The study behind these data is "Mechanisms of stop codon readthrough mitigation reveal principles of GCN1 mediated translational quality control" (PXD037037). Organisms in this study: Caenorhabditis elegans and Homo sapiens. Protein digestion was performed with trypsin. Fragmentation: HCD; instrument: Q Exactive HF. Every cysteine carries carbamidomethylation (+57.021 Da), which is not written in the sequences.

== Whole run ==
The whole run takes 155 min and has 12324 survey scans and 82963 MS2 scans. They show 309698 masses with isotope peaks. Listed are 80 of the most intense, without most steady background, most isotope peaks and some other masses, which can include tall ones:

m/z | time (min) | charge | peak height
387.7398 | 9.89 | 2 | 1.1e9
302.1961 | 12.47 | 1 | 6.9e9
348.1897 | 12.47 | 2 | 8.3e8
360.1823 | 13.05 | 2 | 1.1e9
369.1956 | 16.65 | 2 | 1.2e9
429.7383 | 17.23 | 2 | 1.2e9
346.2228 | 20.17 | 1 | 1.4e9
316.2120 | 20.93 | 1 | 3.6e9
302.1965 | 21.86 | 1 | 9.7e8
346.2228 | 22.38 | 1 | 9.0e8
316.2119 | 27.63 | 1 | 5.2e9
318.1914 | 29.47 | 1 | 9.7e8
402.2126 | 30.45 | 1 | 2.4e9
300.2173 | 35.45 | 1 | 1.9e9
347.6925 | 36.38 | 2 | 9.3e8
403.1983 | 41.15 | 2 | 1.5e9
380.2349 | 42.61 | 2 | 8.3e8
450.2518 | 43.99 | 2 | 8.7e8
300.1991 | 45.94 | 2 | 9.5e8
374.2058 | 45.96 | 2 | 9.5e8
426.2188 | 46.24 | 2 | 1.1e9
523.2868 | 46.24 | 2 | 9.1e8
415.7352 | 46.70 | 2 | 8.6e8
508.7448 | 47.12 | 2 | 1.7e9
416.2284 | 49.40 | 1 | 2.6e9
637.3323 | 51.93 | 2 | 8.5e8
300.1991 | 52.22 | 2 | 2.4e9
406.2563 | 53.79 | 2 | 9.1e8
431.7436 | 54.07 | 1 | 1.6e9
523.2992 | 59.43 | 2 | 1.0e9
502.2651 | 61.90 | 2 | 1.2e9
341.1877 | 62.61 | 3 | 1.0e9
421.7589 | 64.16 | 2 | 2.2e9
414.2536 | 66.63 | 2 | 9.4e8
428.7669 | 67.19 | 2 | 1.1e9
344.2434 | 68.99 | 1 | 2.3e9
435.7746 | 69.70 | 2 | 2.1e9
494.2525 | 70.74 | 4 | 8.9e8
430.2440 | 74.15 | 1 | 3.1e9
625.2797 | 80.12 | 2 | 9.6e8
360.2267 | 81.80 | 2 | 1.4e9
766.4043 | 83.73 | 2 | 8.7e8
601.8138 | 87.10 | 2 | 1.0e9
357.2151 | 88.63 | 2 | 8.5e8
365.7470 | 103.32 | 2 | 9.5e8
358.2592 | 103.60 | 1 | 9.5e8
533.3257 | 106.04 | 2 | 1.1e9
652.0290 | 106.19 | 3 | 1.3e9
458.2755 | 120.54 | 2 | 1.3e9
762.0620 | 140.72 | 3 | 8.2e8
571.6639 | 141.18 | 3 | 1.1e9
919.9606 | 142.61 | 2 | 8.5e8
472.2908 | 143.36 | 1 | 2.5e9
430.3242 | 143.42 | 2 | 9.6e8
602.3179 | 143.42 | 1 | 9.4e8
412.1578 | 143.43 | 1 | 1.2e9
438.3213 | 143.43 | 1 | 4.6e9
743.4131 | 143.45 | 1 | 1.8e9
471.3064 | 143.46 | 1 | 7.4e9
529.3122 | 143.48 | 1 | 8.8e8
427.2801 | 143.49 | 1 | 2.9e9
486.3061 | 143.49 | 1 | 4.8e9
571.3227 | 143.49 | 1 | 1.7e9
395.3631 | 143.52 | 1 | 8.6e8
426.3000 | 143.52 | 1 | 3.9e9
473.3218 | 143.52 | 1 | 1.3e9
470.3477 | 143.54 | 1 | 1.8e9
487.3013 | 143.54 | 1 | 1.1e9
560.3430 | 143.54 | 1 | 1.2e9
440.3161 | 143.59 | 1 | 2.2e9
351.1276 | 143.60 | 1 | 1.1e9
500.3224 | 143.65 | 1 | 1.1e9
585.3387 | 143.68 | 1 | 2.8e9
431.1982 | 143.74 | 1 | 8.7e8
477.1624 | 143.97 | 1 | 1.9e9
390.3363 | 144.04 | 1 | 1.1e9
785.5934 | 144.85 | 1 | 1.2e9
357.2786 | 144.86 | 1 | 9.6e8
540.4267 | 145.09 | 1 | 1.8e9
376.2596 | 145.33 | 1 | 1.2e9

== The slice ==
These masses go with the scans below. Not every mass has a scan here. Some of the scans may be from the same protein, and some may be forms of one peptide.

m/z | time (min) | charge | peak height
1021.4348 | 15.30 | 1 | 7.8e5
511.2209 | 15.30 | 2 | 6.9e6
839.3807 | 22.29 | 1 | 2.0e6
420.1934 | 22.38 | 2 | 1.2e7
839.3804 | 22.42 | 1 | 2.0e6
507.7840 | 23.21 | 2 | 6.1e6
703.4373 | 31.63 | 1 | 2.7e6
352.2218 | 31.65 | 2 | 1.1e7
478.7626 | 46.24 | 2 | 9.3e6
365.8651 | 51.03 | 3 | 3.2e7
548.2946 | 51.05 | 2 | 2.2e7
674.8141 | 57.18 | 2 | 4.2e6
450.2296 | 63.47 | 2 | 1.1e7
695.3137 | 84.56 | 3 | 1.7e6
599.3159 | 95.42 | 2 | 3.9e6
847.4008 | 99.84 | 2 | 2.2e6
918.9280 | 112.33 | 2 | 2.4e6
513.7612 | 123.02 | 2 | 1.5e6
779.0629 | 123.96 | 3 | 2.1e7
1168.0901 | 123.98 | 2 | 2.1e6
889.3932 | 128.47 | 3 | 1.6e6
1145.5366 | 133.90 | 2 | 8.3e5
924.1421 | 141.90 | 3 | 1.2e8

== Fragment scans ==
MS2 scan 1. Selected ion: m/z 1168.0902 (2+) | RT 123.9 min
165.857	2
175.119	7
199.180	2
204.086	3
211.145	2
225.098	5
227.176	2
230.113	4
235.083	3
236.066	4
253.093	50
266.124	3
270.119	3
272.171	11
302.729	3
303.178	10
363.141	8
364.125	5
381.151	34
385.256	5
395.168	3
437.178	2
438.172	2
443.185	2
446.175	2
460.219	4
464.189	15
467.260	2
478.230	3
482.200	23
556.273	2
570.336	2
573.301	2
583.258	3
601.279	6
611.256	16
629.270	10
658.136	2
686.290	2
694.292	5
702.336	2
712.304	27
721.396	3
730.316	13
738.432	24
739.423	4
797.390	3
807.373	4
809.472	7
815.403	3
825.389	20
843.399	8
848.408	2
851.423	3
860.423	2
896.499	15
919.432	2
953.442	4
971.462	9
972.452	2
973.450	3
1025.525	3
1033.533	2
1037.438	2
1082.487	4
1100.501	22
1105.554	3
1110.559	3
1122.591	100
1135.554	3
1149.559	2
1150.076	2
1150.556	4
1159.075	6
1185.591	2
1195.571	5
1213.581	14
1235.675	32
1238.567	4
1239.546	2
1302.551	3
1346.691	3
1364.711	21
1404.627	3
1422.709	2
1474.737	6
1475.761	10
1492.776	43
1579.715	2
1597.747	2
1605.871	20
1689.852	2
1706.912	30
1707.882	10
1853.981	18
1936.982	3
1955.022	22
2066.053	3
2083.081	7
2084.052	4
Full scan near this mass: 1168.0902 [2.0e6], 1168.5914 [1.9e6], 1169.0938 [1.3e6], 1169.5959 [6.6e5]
Sequences that fit:
1. DHQTFTIQELPESAPAGQLPR, probability 0.99
Source protein: DNA replication licensing factor MCM3 (mcm-3, Q9XVR7)
Fragment ions: y1 (175.12), int(LP) (211.15), a2 (225.10), int(QT) (230.11), b2-18 (235.08), b2 (253.09), int(HQ) (266.12), y2 (272.17), b3-18 (363.14), b3-17 (364.13), b3 (381.15), y3 (385.26), b4-18 (464.19), int(PAGQL) (467.26), int(QTFT) (478.23), b4 (482.20), y5 (570.34), b5-18 (611.26), b5 (629.27), b6-18 (712.30), y7-17 (721.40), b6 (730.32), y7 (738.43), y8 (809.47), a7 (815.40), b7-18 (825.39), b7 (843.40), y9 (896.50), b8-18 (953.44), b8 (971.46), y19-17^2+ (1033.53), b9-18 (1082.49), b9 (1100.50), y11-17 (1105.55), y11 (1122.59), precursor-18^2+ (1159.08), a10 (1185.59), b10-18 (1195.57), b10 (1213.58), y12 (1235.68), y13-18 (1346.69), y13 (1364.71), y14-17 (1475.76), y14 (1492.78), b14 (1597.75), y15 (1605.87), y16 (1706.91), y17 (1853.98), y18 (1955.02), y19-17 (2066.05), y19 (2083.08)

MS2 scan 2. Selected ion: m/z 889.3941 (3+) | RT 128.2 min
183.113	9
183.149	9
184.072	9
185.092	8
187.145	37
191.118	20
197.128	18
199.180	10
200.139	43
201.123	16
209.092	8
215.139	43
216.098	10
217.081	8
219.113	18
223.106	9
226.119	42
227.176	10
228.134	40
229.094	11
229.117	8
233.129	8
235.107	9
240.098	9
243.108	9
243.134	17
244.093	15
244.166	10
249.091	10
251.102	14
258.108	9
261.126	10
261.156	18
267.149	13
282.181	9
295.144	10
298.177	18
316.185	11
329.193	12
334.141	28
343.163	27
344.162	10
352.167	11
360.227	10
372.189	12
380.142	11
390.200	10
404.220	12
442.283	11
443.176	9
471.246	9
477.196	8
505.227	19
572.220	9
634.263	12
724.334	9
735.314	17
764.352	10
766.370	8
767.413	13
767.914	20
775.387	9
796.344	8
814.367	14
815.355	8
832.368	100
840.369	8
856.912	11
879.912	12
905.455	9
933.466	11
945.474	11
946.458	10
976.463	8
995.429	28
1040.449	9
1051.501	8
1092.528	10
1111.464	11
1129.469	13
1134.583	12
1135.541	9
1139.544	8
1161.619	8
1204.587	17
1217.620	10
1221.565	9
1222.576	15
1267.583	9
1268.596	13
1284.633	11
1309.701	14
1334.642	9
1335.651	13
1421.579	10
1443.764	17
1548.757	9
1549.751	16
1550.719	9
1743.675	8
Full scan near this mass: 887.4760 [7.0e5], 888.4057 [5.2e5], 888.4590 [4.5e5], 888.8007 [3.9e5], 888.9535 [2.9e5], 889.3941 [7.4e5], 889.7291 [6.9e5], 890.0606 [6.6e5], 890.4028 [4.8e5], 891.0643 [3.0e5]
Sequences that fit:
1. FADFTM[Oxidation]LDTAVTNNNYPTEDENK, probability 0.90
Source protein: DNA replication licensing factor MCM3 (mcm-3, Q9XVR7)
Fragment ions: a2 (191.12), b2 (219.11), y2 (261.16), b3 (334.14), y3-18 (372.19), y3 (390.20), int(PTED) (443.18), y4 (505.23), int(PTEDE) (572.22), y5 (634.26), y6 (735.31), y14-17^2+ (796.34), y7-18 (814.37), y7-17 (815.36), y7 (832.37), y22^3+ (840.37), y8 (995.43), b9-18 (1040.45), b10-18 (1111.46), b10 (1129.47), y12-17 (1421.58)

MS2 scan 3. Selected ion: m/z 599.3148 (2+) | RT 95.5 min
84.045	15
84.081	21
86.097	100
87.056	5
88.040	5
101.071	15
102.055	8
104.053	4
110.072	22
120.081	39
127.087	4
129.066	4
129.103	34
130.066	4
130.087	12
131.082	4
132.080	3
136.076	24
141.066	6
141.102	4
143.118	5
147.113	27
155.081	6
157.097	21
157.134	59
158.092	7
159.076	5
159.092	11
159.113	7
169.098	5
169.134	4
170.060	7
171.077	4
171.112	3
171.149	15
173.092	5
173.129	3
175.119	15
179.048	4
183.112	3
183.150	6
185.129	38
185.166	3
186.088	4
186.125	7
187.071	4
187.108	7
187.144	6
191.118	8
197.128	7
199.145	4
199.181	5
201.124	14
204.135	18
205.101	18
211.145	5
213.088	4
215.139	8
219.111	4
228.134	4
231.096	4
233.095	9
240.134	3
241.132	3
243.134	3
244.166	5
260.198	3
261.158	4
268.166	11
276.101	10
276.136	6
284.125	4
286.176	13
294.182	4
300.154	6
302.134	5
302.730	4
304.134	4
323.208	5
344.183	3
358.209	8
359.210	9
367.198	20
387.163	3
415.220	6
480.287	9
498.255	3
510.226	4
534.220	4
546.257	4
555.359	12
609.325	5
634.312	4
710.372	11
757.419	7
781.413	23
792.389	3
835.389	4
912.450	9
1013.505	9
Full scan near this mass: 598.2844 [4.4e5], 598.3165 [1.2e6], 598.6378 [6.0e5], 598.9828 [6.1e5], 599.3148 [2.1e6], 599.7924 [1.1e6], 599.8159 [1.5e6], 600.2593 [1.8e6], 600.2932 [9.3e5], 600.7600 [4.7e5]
Sequences that fit:
1. ALTMATELYGK, probability 0.99
Source protein: NADH dehydrogenase [ubiquinone] 1 alpha subcomplex subunit 9, mitochondrial (nduf-9, Q9N3H3)
Fragment ions: immonium E-18 (84.05), immonium K-17 (84.08), immonium L/I (86.10), immonium E (102.06), immonium M (104.05), y1-18 (129.10), y1-17 (130.09), immonium Y (136.08), y1 (147.11), int(AT-18) (155.08), a2 (157.13), int(AT) (173.09), b2 (185.13), y2-18 (186.13), y2-17 (187.11), int(LT-28) (187.14), int(LT-18) (197.13), y2 (204.14), int(TM-28) (205.10), int(TE-18) (213.09), int(LT) (215.14), int(TE) (231.10), int(TM) (233.10), int(EL) (243.13), b3-18 (268.17), int(ATE-18) (284.13), b3 (286.18), int(ATE) (302.13), int(TMA) (304.13), int(TEL) (344.18), y3 (367.20), int(ATEL) (415.22), y4 (480.29), y5 (609.33), y6 (710.37), y7 (781.41), y8 (912.45), y9 (1013.51)

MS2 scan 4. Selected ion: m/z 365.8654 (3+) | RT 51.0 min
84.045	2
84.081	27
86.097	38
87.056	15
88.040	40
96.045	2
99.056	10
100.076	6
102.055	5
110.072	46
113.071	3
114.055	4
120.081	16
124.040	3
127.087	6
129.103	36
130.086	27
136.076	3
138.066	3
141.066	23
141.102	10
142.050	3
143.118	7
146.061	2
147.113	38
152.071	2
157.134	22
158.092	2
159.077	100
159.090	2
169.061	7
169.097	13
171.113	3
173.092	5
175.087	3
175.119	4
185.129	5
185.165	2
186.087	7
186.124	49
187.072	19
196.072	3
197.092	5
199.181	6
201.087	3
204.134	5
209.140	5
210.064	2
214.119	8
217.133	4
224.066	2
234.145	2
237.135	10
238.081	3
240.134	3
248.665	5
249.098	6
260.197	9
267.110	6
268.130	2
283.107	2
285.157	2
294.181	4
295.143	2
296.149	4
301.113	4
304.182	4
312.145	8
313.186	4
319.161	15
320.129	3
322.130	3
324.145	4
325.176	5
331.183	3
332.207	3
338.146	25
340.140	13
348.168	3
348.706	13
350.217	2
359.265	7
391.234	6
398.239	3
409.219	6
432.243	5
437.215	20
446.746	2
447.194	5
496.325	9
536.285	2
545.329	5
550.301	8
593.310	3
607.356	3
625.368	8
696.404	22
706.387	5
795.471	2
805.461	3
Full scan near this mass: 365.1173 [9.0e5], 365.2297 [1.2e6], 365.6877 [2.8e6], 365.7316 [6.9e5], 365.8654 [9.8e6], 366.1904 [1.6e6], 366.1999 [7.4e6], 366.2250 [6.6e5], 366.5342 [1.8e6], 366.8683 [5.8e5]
Sequences that fit:
1. DANVAEHVLK, probability 0.99
Source protein: DNA replication licensing factor MCM3 (mcm-3, Q9XVR7)
Fragment ions: immonium E-18 (84.05), immonium K-17 (84.08), immonium L/I (86.10), immonium N (87.06), a1 (88.04), immonium E (102.06), immonium H (110.07), y1-18 (129.10), y1-17 (130.09), int(VA-28) (143.12), y1 (147.11), int(AN-28) (158.09), a2 (159.08), b2-18 (169.06), int(VA) (171.11), int(AE-28) (173.09), int(AN) (186.09), int(NV-28) (186.12), b2 (187.07), int(AE) (201.09), int(HV-28) (209.14), int(NV) (214.12), int(HV) (237.14), y4^2+ (248.67), int(EH-18) (249.10), y2 (260.20), int(EH) (267.11), b3-18 (283.11), int(ANV) (285.16), b3 (301.11), y5-18^2+ (304.18), y5^2+ (313.19), int(AEH) (338.15), y6^2+ (348.71), int(HVL) (350.22), y3 (359.27), y7^2+ (398.24), int(VAEH) (437.22), y8-17^2+ (446.75), y4 (496.33), y5-18 (607.36), y5 (625.37), y6 (696.40), y7 (795.47)

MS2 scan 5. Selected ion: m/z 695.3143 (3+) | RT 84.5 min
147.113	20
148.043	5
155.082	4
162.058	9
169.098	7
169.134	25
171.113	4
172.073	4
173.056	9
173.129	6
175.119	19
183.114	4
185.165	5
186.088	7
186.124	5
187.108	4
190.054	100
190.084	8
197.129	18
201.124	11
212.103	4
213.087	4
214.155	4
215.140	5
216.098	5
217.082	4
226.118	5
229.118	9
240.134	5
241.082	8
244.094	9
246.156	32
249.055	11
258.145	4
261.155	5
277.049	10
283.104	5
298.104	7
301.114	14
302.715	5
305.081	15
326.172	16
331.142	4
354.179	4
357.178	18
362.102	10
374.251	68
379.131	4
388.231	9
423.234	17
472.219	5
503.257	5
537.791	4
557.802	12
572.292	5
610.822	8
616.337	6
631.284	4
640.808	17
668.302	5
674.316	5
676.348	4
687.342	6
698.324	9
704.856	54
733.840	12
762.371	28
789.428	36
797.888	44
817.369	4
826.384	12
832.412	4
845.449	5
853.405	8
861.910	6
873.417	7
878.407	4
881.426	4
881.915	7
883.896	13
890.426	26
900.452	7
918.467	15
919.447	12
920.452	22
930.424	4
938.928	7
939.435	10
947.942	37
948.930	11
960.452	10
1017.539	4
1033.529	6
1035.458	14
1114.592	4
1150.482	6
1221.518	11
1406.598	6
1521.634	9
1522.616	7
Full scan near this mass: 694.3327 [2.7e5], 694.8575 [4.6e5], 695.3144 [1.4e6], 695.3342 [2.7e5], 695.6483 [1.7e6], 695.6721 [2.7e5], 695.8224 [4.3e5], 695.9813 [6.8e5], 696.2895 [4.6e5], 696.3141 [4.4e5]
Sequences that fit:
1. [Acetyl]-M[Oxidation]DGQADGMFIDRAEDARK, probability 0.99
Source protein: DNA replication licensing factor MCM3 (mcm-3, Q9XVR7)
Fragment ions: y1 (147.11), a1 (162.06), int(DG) (173.06), int(GQ) (186.09), b1 (190.05), int(ID-28) (201.12), int(ID) (229.12), b2-64 (241.08), int(ADG) (244.09), b3-64 (298.10), int(DGQ) (301.11), b2 (305.08), b3 (362.10), y3 (374.25), y7^2+ (423.23), int(DRAE) (472.22), y10^2+ (610.82), y11^2+ (676.35), y12^2+ (704.86), y13^2+ (762.37), y14^2+ (797.89), y15-17^2+ (853.41), y15^2+ (861.91), y16-18^2+ (881.43), y16-17^2+ (881.92), y16^2+ (890.43), y17-18^2+ (938.93), y17-17^2+ (939.44), y17^2+ (947.94)

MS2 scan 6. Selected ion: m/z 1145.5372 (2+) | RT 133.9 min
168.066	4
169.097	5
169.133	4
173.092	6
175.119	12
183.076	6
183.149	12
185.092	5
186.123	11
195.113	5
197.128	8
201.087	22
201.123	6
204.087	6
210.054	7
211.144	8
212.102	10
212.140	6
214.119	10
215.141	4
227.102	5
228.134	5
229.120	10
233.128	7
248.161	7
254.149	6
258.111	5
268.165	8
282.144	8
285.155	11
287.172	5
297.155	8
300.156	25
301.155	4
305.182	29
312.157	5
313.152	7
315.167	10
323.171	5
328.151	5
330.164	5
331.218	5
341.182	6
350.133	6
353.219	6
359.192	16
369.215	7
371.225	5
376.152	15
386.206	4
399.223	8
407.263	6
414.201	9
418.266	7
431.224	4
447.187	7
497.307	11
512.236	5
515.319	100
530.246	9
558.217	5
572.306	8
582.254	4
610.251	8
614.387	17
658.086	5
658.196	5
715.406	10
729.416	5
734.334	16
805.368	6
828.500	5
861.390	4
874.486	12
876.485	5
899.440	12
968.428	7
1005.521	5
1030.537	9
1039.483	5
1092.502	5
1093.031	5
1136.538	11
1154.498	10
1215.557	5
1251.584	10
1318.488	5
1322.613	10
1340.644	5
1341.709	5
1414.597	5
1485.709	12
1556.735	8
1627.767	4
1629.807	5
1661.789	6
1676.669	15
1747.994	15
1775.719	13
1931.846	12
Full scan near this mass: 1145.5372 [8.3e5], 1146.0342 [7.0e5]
Sequences that fit:
1. KTEPYDAYADMEFDVPIGTK, probability 0.99
Source protein: Probable NADH dehydrogenase [ubiquinone] iron-sulfur protein 2, mitochondrial (gas-1, Q93873)
Fragment ions: b2-18 (212.14), y2 (248.16), int(PIG) (268.17), y3-18 (287.17), y3 (305.18), int(DVP) (312.16), int(TEP) (328.15), b3-18 (341.18), int(YDA) (350.13), b3 (359.19), int(PIGT) (369.22), int(PYD) (376.15), y4 (418.27), int(PYDA) (447.19), y5-18 (497.31), y5 (515.32), int(PYDAY) (610.25), y6 (614.39), y7 (729.42), b6 (734.33), b7 (805.37), y8 (876.49), b8 (968.43), y9 (1005.52), b9 (1039.48), precursor-18^2+ (1136.54), b10 (1154.50), y11 (1251.58), y12 (1322.61), b12 (1414.60), y13 (1485.71), y14 (1556.74), b14 (1676.67), b15 (1775.72), y17 (1931.85)

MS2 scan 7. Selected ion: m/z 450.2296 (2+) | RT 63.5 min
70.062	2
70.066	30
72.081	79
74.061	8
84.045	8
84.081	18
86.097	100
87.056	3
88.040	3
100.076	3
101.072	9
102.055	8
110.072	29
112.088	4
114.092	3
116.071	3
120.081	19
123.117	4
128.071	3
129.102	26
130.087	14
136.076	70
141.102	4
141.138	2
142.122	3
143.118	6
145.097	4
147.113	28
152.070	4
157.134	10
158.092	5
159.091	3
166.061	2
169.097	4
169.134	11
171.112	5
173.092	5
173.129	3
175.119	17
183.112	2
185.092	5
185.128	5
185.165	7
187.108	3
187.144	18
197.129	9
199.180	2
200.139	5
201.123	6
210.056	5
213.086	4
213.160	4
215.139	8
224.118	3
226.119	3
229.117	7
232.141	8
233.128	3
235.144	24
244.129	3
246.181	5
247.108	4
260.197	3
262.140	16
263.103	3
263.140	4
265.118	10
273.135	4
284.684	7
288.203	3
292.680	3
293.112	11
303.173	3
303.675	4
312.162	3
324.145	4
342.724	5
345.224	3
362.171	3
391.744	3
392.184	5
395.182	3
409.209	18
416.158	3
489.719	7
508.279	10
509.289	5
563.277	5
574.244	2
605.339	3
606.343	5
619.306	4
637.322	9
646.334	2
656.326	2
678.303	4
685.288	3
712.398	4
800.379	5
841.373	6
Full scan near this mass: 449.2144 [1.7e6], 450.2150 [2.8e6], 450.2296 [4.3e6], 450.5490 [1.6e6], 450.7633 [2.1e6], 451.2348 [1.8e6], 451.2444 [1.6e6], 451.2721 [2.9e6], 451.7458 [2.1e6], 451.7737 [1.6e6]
Sequences that fit:
1. VEYFVDK, probability 0.70
Source protein: RCC1 domain-containing protein 1 (RCCD1, A6NED2, Homo sapiens), if the peptide is right
Fragment ions: immonium V (72.08), immonium E-18 (84.05), immonium K-17 (84.08), immonium D (88.04), immonium E (102.06), immonium F (120.08), y1-18 (129.10), y1-17 (130.09), immonium Y (136.08), y1 (147.11), a2 (201.12), b2 (229.12), y2-18 (244.13), y2 (262.14), int(FVD) (362.17), b3 (392.18), y4 (508.28), y6 (800.38)

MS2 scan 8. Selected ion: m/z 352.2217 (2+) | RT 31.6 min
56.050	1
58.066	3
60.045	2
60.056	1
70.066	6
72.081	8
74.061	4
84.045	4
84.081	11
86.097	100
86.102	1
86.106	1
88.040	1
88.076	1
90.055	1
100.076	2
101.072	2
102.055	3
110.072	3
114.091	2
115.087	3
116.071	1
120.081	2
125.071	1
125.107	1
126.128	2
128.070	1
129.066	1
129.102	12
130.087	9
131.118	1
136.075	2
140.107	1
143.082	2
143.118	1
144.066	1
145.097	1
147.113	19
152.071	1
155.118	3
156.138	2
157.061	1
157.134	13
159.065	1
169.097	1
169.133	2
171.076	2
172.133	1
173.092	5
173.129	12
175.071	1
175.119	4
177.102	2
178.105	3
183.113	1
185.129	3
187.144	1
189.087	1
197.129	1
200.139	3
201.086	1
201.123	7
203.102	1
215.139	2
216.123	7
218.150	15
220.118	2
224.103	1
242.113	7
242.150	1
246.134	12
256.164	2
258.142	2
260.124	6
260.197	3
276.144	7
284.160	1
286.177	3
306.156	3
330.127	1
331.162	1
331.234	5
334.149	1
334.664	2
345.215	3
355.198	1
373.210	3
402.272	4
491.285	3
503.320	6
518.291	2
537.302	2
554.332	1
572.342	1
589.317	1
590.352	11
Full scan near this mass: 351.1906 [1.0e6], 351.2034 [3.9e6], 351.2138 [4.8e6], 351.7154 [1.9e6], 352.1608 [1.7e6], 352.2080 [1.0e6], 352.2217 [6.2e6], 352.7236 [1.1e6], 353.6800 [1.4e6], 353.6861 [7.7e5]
Sequences that fit:
1. LSTAIAK, probability 0.95
Source protein: DNA replication licensing factor MCM3 (mcm-3, Q9XVR7)
Fragment ions: immonium S (60.05), immonium T (74.06), immonium K-17 (84.08), immonium L/I (86.10), y1-18 (129.10), y1-17 (130.09), int(TA-28) (145.10), y1 (147.11), int(AI-28) (157.13), int(ST-18) (171.08), int(TA) (173.09), a2 (173.13), b2-18 (183.11), int(AI) (185.13), int(ST) (189.09), y2-18 (200.14), b2 (201.12), y2 (218.15), int(STA-18) (242.11), int(AIA) (256.16), int(STA) (260.12), b3-18 (284.16), int(TAI) (286.18), y3 (331.23), a4 (345.22), b4-18 (355.20), b4 (373.21), y4 (402.27), y5 (503.32), y6-18 (572.34), y6 (590.35)

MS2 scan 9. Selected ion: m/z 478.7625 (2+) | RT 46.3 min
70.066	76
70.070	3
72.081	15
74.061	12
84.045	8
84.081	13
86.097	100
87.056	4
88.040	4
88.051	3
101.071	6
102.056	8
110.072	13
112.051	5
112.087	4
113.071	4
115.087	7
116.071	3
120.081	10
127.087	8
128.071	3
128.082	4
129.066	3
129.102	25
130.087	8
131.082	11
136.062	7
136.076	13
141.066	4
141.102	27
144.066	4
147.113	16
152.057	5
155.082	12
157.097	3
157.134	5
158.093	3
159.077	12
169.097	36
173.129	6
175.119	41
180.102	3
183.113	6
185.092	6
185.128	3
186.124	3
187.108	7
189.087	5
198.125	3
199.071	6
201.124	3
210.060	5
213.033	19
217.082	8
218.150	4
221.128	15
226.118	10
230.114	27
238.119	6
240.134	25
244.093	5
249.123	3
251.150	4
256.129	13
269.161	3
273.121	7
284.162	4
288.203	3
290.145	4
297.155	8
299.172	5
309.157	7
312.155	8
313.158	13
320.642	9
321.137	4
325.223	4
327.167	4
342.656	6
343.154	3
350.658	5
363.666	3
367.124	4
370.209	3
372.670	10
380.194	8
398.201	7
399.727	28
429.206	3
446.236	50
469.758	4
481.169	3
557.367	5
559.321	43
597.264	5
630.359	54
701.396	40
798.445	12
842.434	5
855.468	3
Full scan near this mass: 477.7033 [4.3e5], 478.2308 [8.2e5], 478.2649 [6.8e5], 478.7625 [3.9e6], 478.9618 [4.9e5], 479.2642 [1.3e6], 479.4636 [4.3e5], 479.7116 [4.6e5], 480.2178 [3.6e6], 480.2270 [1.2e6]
Sequences that fit:
1. TGPAAIGVDR, probability 0.99
Source protein: DNA replication licensing factor MCM3 (mcm-3, Q9XVR7)
Fragment ions: immonium P (70.07), immonium V (72.08), a1 (74.06), immonium L/I (86.10), immonium D (88.04), immonium R-17 (112.09), int(GP-28) (127.09), int(GV-28) (129.10), a2 (131.08), b2-18 (141.07), int(PA-28) (141.10), int(GP) (155.08), int(GV) (157.10), int(AI-28) (157.13), y1-17 (158.09), b2 (159.08), int(PA) (169.10), y1 (175.12), int(AI) (185.13), int(GPA) (226.12), b3-18 (238.12), int(PAA) (240.13), b3 (256.13), y2-17 (273.12), y2 (290.15), int(GPAA) (297.16), a4 (299.17), b4-18 (309.16), b4 (327.17), a5 (370.21), b5-18 (380.19), b5 (398.20), y8^2+ (399.73), y4-17 (429.21), y4 (446.24), precursor-18^2+ (469.76), y5 (559.32), y6 (630.36), y7 (701.40), y8 (798.45), y9 (855.47)

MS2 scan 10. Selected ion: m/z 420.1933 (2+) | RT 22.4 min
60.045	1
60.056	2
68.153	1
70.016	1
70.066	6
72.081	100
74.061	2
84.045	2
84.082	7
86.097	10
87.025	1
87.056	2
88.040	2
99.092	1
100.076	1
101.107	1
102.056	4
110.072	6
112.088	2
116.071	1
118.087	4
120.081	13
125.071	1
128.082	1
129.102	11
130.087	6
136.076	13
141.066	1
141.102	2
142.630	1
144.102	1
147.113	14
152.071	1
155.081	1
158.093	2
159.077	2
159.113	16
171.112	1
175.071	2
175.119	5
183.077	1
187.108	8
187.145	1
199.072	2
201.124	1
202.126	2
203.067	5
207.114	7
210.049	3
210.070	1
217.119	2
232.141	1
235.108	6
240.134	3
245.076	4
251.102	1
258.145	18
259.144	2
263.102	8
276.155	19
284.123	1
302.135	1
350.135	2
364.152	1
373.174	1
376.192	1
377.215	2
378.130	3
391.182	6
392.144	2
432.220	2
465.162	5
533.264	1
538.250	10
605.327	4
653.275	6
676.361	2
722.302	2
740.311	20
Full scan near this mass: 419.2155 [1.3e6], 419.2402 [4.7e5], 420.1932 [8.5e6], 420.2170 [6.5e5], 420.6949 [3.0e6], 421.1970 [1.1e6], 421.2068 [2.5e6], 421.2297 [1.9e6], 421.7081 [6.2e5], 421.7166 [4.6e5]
Sequences that fit:
1. VSDFDEK, probability 0.99
Source protein: Probable NADH dehydrogenase [ubiquinone] iron-sulfur protein 2, mitochondrial (gas-1, Q93873)
Fragment ions: immonium S (60.05), immonium V (72.08), immonium E-18 (84.05), immonium K-17 (84.08), immonium D (88.04), immonium K (101.11), immonium E (102.06), immonium F (120.08), y1-18 (129.10), y1-17 (130.09), y1 (147.11), a2 (159.11), int(SD-28) (175.07), b2 (187.11), int(SD) (203.07), int(DF-28) (235.11), int(DE) (245.08), y2-18 (258.15), int(DF) (263.10), y2 (276.16), b3-18 (284.12), b3 (302.14), int(SDF) (350.14), y3-18 (373.17), int(DFD) (378.13), y3 (391.18), int(FDE) (392.14), int(SDFD) (465.16), y4 (538.25), y5 (653.28), y6-18 (722.30), y6 (740.31)

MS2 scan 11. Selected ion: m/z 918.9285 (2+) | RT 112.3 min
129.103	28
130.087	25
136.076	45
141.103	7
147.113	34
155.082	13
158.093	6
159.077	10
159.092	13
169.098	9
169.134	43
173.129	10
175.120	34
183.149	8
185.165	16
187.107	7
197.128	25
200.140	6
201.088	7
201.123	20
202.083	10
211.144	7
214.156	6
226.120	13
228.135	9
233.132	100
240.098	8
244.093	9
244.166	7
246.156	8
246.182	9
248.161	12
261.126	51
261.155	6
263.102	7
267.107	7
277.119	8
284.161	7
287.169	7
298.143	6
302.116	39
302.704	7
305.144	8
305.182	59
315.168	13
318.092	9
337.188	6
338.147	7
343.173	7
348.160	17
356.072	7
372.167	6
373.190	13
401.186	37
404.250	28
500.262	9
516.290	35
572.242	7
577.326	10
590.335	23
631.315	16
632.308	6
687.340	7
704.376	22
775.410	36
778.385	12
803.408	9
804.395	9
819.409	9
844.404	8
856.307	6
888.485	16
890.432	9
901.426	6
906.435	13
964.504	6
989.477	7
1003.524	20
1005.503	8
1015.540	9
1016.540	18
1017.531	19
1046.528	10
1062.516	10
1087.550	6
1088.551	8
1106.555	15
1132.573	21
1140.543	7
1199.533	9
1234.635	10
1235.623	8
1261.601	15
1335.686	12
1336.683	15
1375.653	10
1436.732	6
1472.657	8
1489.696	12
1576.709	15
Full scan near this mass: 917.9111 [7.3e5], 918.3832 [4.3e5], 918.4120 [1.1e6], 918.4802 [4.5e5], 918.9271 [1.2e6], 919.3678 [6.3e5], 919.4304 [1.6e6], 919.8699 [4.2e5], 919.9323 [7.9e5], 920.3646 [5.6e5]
Sequences that fit:
1. M[Oxidation]LSNNEEDIANWVGTK, probability 0.99
Source protein: Papain family cysteine protease (CELE_R09F10.1, Q23030)
Fragment ions: y1-18 (129.10), y1-17 (130.09), y1 (147.11), immonium W (159.09), b2-64 (197.13), a2 (233.13), y2 (248.16), b2 (261.13), b3-64 (284.16), y3-18 (287.17), y3 (305.18), int(LSN) (315.17), b3 (348.16), int(ANW) (372.17), y4 (404.25), y5 (590.34), y11^2+ (631.32), y6-17 (687.34), y6 (704.38), y7 (775.41), y8 (888.49), y9 (1003.52), y10 (1132.57), y11 (1261.60), y12 (1375.65), y13-17 (1472.66), y13 (1489.70), y14 (1576.71)

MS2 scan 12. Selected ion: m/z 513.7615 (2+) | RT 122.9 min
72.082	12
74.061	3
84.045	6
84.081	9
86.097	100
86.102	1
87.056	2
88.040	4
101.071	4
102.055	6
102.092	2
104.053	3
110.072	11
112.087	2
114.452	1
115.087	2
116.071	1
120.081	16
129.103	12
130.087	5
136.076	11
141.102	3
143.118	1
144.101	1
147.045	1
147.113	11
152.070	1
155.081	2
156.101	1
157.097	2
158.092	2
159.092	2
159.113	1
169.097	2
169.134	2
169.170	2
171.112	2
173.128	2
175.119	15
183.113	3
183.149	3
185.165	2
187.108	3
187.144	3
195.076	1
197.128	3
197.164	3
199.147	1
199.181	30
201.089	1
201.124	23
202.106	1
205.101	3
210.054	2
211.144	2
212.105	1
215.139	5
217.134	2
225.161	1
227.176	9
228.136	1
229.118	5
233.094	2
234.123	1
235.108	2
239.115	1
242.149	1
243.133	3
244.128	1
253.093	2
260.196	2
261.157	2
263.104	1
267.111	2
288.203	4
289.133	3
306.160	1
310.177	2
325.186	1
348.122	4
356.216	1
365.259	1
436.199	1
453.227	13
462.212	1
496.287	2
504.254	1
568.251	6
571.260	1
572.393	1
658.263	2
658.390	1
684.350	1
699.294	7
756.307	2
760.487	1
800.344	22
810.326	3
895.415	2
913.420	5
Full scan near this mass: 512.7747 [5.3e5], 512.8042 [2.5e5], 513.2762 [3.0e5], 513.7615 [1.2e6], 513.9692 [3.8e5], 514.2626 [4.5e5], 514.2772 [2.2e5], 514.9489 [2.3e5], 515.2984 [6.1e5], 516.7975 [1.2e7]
Sequences that fit:
1. ILTMDFMR, probability 0.99
Source protein: DNA replication licensing factor MCM3 (mcm-3, Q9XVR7)
Fragment ions: immonium T (74.06), immonium L/I (86.10), immonium D (88.04), immonium M (104.05), immonium R-17 (112.09), immonium F (120.08), y1-17 (158.09), y1 (175.12), int(LT-28) (187.14), int(LT-18) (197.13), a2 (199.18), int(TM-28) (205.10), int(LT) (215.14), b2 (227.18), int(TM) (233.09), int(DF-28) (235.11), int(DF) (263.10), y2-17 (289.13), y2 (306.16), int(TMD) (348.12), y3-17 (436.20), y3 (453.23), y4 (568.25), y5 (699.29), y6 (800.34), y7-18 (895.42), y7 (913.42)

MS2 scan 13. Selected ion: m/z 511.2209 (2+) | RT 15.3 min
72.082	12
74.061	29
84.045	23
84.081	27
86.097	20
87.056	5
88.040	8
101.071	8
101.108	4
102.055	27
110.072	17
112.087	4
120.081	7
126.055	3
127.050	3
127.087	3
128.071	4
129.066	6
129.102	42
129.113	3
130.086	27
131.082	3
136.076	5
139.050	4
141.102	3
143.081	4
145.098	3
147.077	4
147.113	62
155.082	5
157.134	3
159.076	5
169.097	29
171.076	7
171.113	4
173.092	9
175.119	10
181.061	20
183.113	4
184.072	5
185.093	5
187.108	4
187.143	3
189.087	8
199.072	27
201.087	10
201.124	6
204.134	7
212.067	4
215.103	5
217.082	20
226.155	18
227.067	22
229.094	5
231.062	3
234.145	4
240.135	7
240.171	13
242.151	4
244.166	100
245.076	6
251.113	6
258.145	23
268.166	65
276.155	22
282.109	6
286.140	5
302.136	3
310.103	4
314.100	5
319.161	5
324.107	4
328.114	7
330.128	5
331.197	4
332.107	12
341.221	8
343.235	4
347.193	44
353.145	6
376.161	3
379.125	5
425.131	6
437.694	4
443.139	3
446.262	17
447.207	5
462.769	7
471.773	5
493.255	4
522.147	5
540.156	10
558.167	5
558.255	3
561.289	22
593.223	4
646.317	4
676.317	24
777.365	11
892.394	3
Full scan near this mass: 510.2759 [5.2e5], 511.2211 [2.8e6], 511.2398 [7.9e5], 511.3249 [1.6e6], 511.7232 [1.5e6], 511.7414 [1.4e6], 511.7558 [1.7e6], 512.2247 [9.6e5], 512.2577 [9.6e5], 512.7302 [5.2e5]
Sequences that fit:
1. EDTDDVAEK, probability 0.99
Source protein: DIOX_N domain-containing protein (lin-40, O61907)
Fragment ions: immonium V (72.08), immonium T (74.06), immonium E-18 (84.05), immonium K-17 (84.08), immonium D (88.04), immonium K (101.11), a1 (102.06), y1-18 (129.10), y1-17 (130.09), y1 (147.11), a2 (217.08), b2-18 (227.07), b2 (245.08), y2-18 (258.15), y2 (276.16), int(DVA) (286.14), int(DTD-18) (314.10), b3-18 (328.11), int(DDV) (330.13), int(DTD) (332.11), y3 (347.19), y8-18^2+ (437.69), b4-18 (443.14), y4 (446.26), b5-18 (558.17), y5 (561.29), y6 (676.32), y7 (777.37), y8 (892.39)

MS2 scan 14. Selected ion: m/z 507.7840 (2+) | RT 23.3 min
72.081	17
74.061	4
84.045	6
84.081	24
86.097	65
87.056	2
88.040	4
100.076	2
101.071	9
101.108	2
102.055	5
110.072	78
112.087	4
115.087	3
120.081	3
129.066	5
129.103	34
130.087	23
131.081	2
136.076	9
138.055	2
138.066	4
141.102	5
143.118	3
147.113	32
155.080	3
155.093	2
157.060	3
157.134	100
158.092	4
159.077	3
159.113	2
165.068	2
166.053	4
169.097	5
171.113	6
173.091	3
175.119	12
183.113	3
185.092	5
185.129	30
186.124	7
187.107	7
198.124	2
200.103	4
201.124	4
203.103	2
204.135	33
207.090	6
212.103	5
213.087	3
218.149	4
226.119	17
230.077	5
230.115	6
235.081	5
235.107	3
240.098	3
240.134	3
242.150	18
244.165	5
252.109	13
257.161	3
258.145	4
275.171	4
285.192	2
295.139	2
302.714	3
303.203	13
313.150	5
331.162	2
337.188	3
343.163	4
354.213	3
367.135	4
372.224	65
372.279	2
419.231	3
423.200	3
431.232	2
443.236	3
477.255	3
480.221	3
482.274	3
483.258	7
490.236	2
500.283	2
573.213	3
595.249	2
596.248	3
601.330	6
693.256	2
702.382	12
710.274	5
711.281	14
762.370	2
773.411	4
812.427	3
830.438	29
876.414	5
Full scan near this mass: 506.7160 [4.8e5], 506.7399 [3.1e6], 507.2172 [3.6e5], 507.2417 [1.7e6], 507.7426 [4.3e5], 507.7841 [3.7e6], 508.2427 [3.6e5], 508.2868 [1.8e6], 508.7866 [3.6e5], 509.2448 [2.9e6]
Sequences that fit:
1. ALGATTQPQK, probability 0.99
Source protein: NADH dehydrogenase [ubiquinone] 1 alpha subcomplex subunit 9, mitochondrial (nduf-9, Q9N3H3)
Fragment ions: immonium T (74.06), immonium Q-17 (84.05), immonium K-17 (84.08), immonium L/I (86.10), immonium Q (101.07), immonium K (101.11), int(GA) (129.07), y1-18 (129.10), y1-17 (130.09), int(LG-28) (143.12), y1 (147.11), int(AT-18) (155.08), a2 (157.13), int(LG) (171.11), int(AT) (173.09), int(TT-18) (185.09), b2 (185.13), int(QP-28) (198.12), int(TT) (203.10), int(TQ-18) (212.10), int(QP) (226.12), int(TQ) (230.12), b3 (242.15), y2-18 (257.16), y2-17 (258.15), y2 (275.17), int(TTQ-18) (313.15), int(TTQ) (331.16), y3-18 (354.21), y3 (372.22), y4-18 (482.27), y4-17 (483.26), y4 (500.28), y5 (601.33), y6 (702.38), y7 (773.41), y8-18 (812.43), y8 (830.44)

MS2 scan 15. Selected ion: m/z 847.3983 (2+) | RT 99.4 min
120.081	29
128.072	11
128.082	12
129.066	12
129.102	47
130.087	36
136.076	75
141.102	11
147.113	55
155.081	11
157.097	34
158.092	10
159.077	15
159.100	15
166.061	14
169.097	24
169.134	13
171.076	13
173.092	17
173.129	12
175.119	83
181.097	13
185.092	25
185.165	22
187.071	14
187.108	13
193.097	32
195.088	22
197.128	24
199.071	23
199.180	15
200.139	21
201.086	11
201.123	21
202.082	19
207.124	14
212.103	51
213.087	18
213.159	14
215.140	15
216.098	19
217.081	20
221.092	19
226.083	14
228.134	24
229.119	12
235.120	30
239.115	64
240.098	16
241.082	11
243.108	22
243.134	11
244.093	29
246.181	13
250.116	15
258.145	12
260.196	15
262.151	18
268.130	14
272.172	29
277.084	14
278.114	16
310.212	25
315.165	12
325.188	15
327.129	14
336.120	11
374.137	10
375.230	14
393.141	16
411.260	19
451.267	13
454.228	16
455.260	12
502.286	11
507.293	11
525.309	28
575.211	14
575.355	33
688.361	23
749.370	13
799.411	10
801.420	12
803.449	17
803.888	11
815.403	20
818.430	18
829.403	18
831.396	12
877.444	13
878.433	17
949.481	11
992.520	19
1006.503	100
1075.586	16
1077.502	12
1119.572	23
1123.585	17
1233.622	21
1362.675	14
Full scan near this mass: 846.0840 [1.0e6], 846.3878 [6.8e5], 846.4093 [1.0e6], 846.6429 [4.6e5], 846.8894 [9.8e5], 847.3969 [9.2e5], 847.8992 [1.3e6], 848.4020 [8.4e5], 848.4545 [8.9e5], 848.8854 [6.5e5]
Sequences that fit:
1. SPM[Oxidation]ENIGMQDSLLSR, probability 0.99
Source protein: DNA replication licensing factor MCM3 (mcm-3, Q9XVR7)
Fragment ions: a2 (157.10), y1-17 (158.09), y1 (175.12), b2 (185.09), y2 (262.15), b3-64 (268.13), int(PM[Oxidation]E) (374.14), y3 (375.23), b5 (575.21), y5 (575.36), y7-17 (801.42), y14^2+ (803.89), precursor-64^2+ (815.40), y7 (818.43), y8 (949.48), y9 (1006.50), y10 (1119.57), y11 (1233.62), y12 (1362.68)

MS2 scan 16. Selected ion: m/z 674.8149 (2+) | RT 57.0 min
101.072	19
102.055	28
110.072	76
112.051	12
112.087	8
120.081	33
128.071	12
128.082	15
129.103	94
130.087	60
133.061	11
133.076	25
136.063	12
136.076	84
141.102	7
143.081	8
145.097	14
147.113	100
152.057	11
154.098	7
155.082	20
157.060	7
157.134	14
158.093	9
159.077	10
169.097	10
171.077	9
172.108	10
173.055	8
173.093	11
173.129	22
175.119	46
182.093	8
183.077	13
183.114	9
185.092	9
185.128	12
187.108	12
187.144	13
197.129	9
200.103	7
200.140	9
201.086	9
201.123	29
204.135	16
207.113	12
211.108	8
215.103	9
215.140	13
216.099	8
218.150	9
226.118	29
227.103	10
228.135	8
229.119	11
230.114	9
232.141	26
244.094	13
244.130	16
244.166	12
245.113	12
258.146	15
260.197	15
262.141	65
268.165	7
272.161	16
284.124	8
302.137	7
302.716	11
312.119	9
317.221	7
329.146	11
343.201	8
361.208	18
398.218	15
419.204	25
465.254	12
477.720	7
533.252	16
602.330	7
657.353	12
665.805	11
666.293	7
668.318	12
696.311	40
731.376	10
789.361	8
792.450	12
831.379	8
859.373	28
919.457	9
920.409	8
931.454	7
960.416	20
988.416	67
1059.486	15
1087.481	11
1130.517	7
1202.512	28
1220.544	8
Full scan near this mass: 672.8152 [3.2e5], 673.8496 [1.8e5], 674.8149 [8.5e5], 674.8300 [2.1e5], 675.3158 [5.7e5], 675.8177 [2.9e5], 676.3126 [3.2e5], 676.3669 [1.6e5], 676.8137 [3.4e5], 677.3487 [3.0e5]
Sequences that fit:
1. RFDNYYEVDK, probability 0.99
Source protein: DIOX_N domain-containing protein (lin-40, O61907)
Fragment ions: immonium E (102.06), immonium R-17 (112.09), immonium F (120.08), y1-18 (129.10), y1-17 (130.09), immonium Y (136.08), y1 (147.11), y2-18 (244.13), y2-17 (245.11), y2 (262.14), y3-18 (343.20), y3 (361.21), b3 (419.20), b4 (533.25), precursor-18^2+ (665.81), precursor-17^2+ (666.29), a5 (668.32), b5 (696.31), a6 (831.38), b6 (859.37), a7 (960.42), b7 (988.42), a8 (1059.49), b8 (1087.48), b9 (1202.51)

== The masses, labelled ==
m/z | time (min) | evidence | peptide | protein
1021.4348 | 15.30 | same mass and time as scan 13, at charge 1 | EDTDDVAEK | lin-40
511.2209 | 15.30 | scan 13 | EDTDDVAEK | lin-40
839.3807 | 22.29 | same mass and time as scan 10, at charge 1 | VSDFDEK | gas-1
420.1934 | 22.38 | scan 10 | VSDFDEK | gas-1
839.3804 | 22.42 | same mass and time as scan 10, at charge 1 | VSDFDEK | gas-1
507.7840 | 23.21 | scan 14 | ALGATTQPQK | nduf-9
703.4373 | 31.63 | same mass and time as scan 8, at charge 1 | LSTAIAK | mcm-3
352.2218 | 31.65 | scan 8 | LSTAIAK | mcm-3
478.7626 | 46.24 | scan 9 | TGPAAIGVDR | mcm-3
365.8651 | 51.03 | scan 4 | DANVAEHVLK | mcm-3
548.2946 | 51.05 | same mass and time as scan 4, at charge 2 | DANVAEHVLK | mcm-3
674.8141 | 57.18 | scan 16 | RFDNYYEVDK | lin-40
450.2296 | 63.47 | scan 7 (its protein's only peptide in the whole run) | VEYFVDK (uncertain) | RCCD1, if the peptide is right (rests on one peptide)
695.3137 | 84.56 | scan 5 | [Acetyl]-M[Oxidation]DGQADGMFIDRAEDARK | mcm-3
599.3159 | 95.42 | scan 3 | ALTMATELYGK | nduf-9
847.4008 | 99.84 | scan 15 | SPM[Oxidation]ENIGMQDSLLSR | mcm-3
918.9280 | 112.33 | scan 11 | M[Oxidation]LSNNEEDIANWVGTK | Papain family cysteine protease (Q23030)
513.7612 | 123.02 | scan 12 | ILTMDFMR | mcm-3
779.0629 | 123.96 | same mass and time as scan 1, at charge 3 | DHQTFTIQELPESAPAGQLPR | mcm-3
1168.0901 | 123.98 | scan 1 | DHQTFTIQELPESAPAGQLPR | mcm-3
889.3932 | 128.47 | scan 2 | FADFTM[Oxidation]LDTAVTNNNYPTEDENK | mcm-3
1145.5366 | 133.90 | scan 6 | KTEPYDAYADMEFDVPIGTK | gas-1
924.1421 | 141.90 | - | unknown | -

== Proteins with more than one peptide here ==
- Scans 1, 2, 4, 5, 8, 9, 12 and 15: 8 peptides of DNA replication licensing factor MCM3 (mcm-3, Q9XVR7). These scans cover residues 1-18, 164-186, 200-220, 467-481, 497-506, 559-566, 621-627 and 735-744 of its 812 residues.
- Scans 3 and 14: 2 peptides of NADH dehydrogenase [ubiquinone] 1 alpha subcomplex subunit 9, mitochondrial (nduf-9, Q9N3H3). These scans cover residues 175-184 and 322-332 of its 431 residues.
- Scans 6 and 10: 2 peptides of Probable NADH dehydrogenase [ubiquinone] iron-sulfur protein 2, mitochondrial (gas-1, Q93873). These scans cover residues 61-67 and 323-342 of its 482 residues.
- Scans 13 and 16: 2 peptides of DIOX_N domain-containing protein (lin-40, O61907). These scans cover residues 76-85 and 127-135 of its 1022 residues.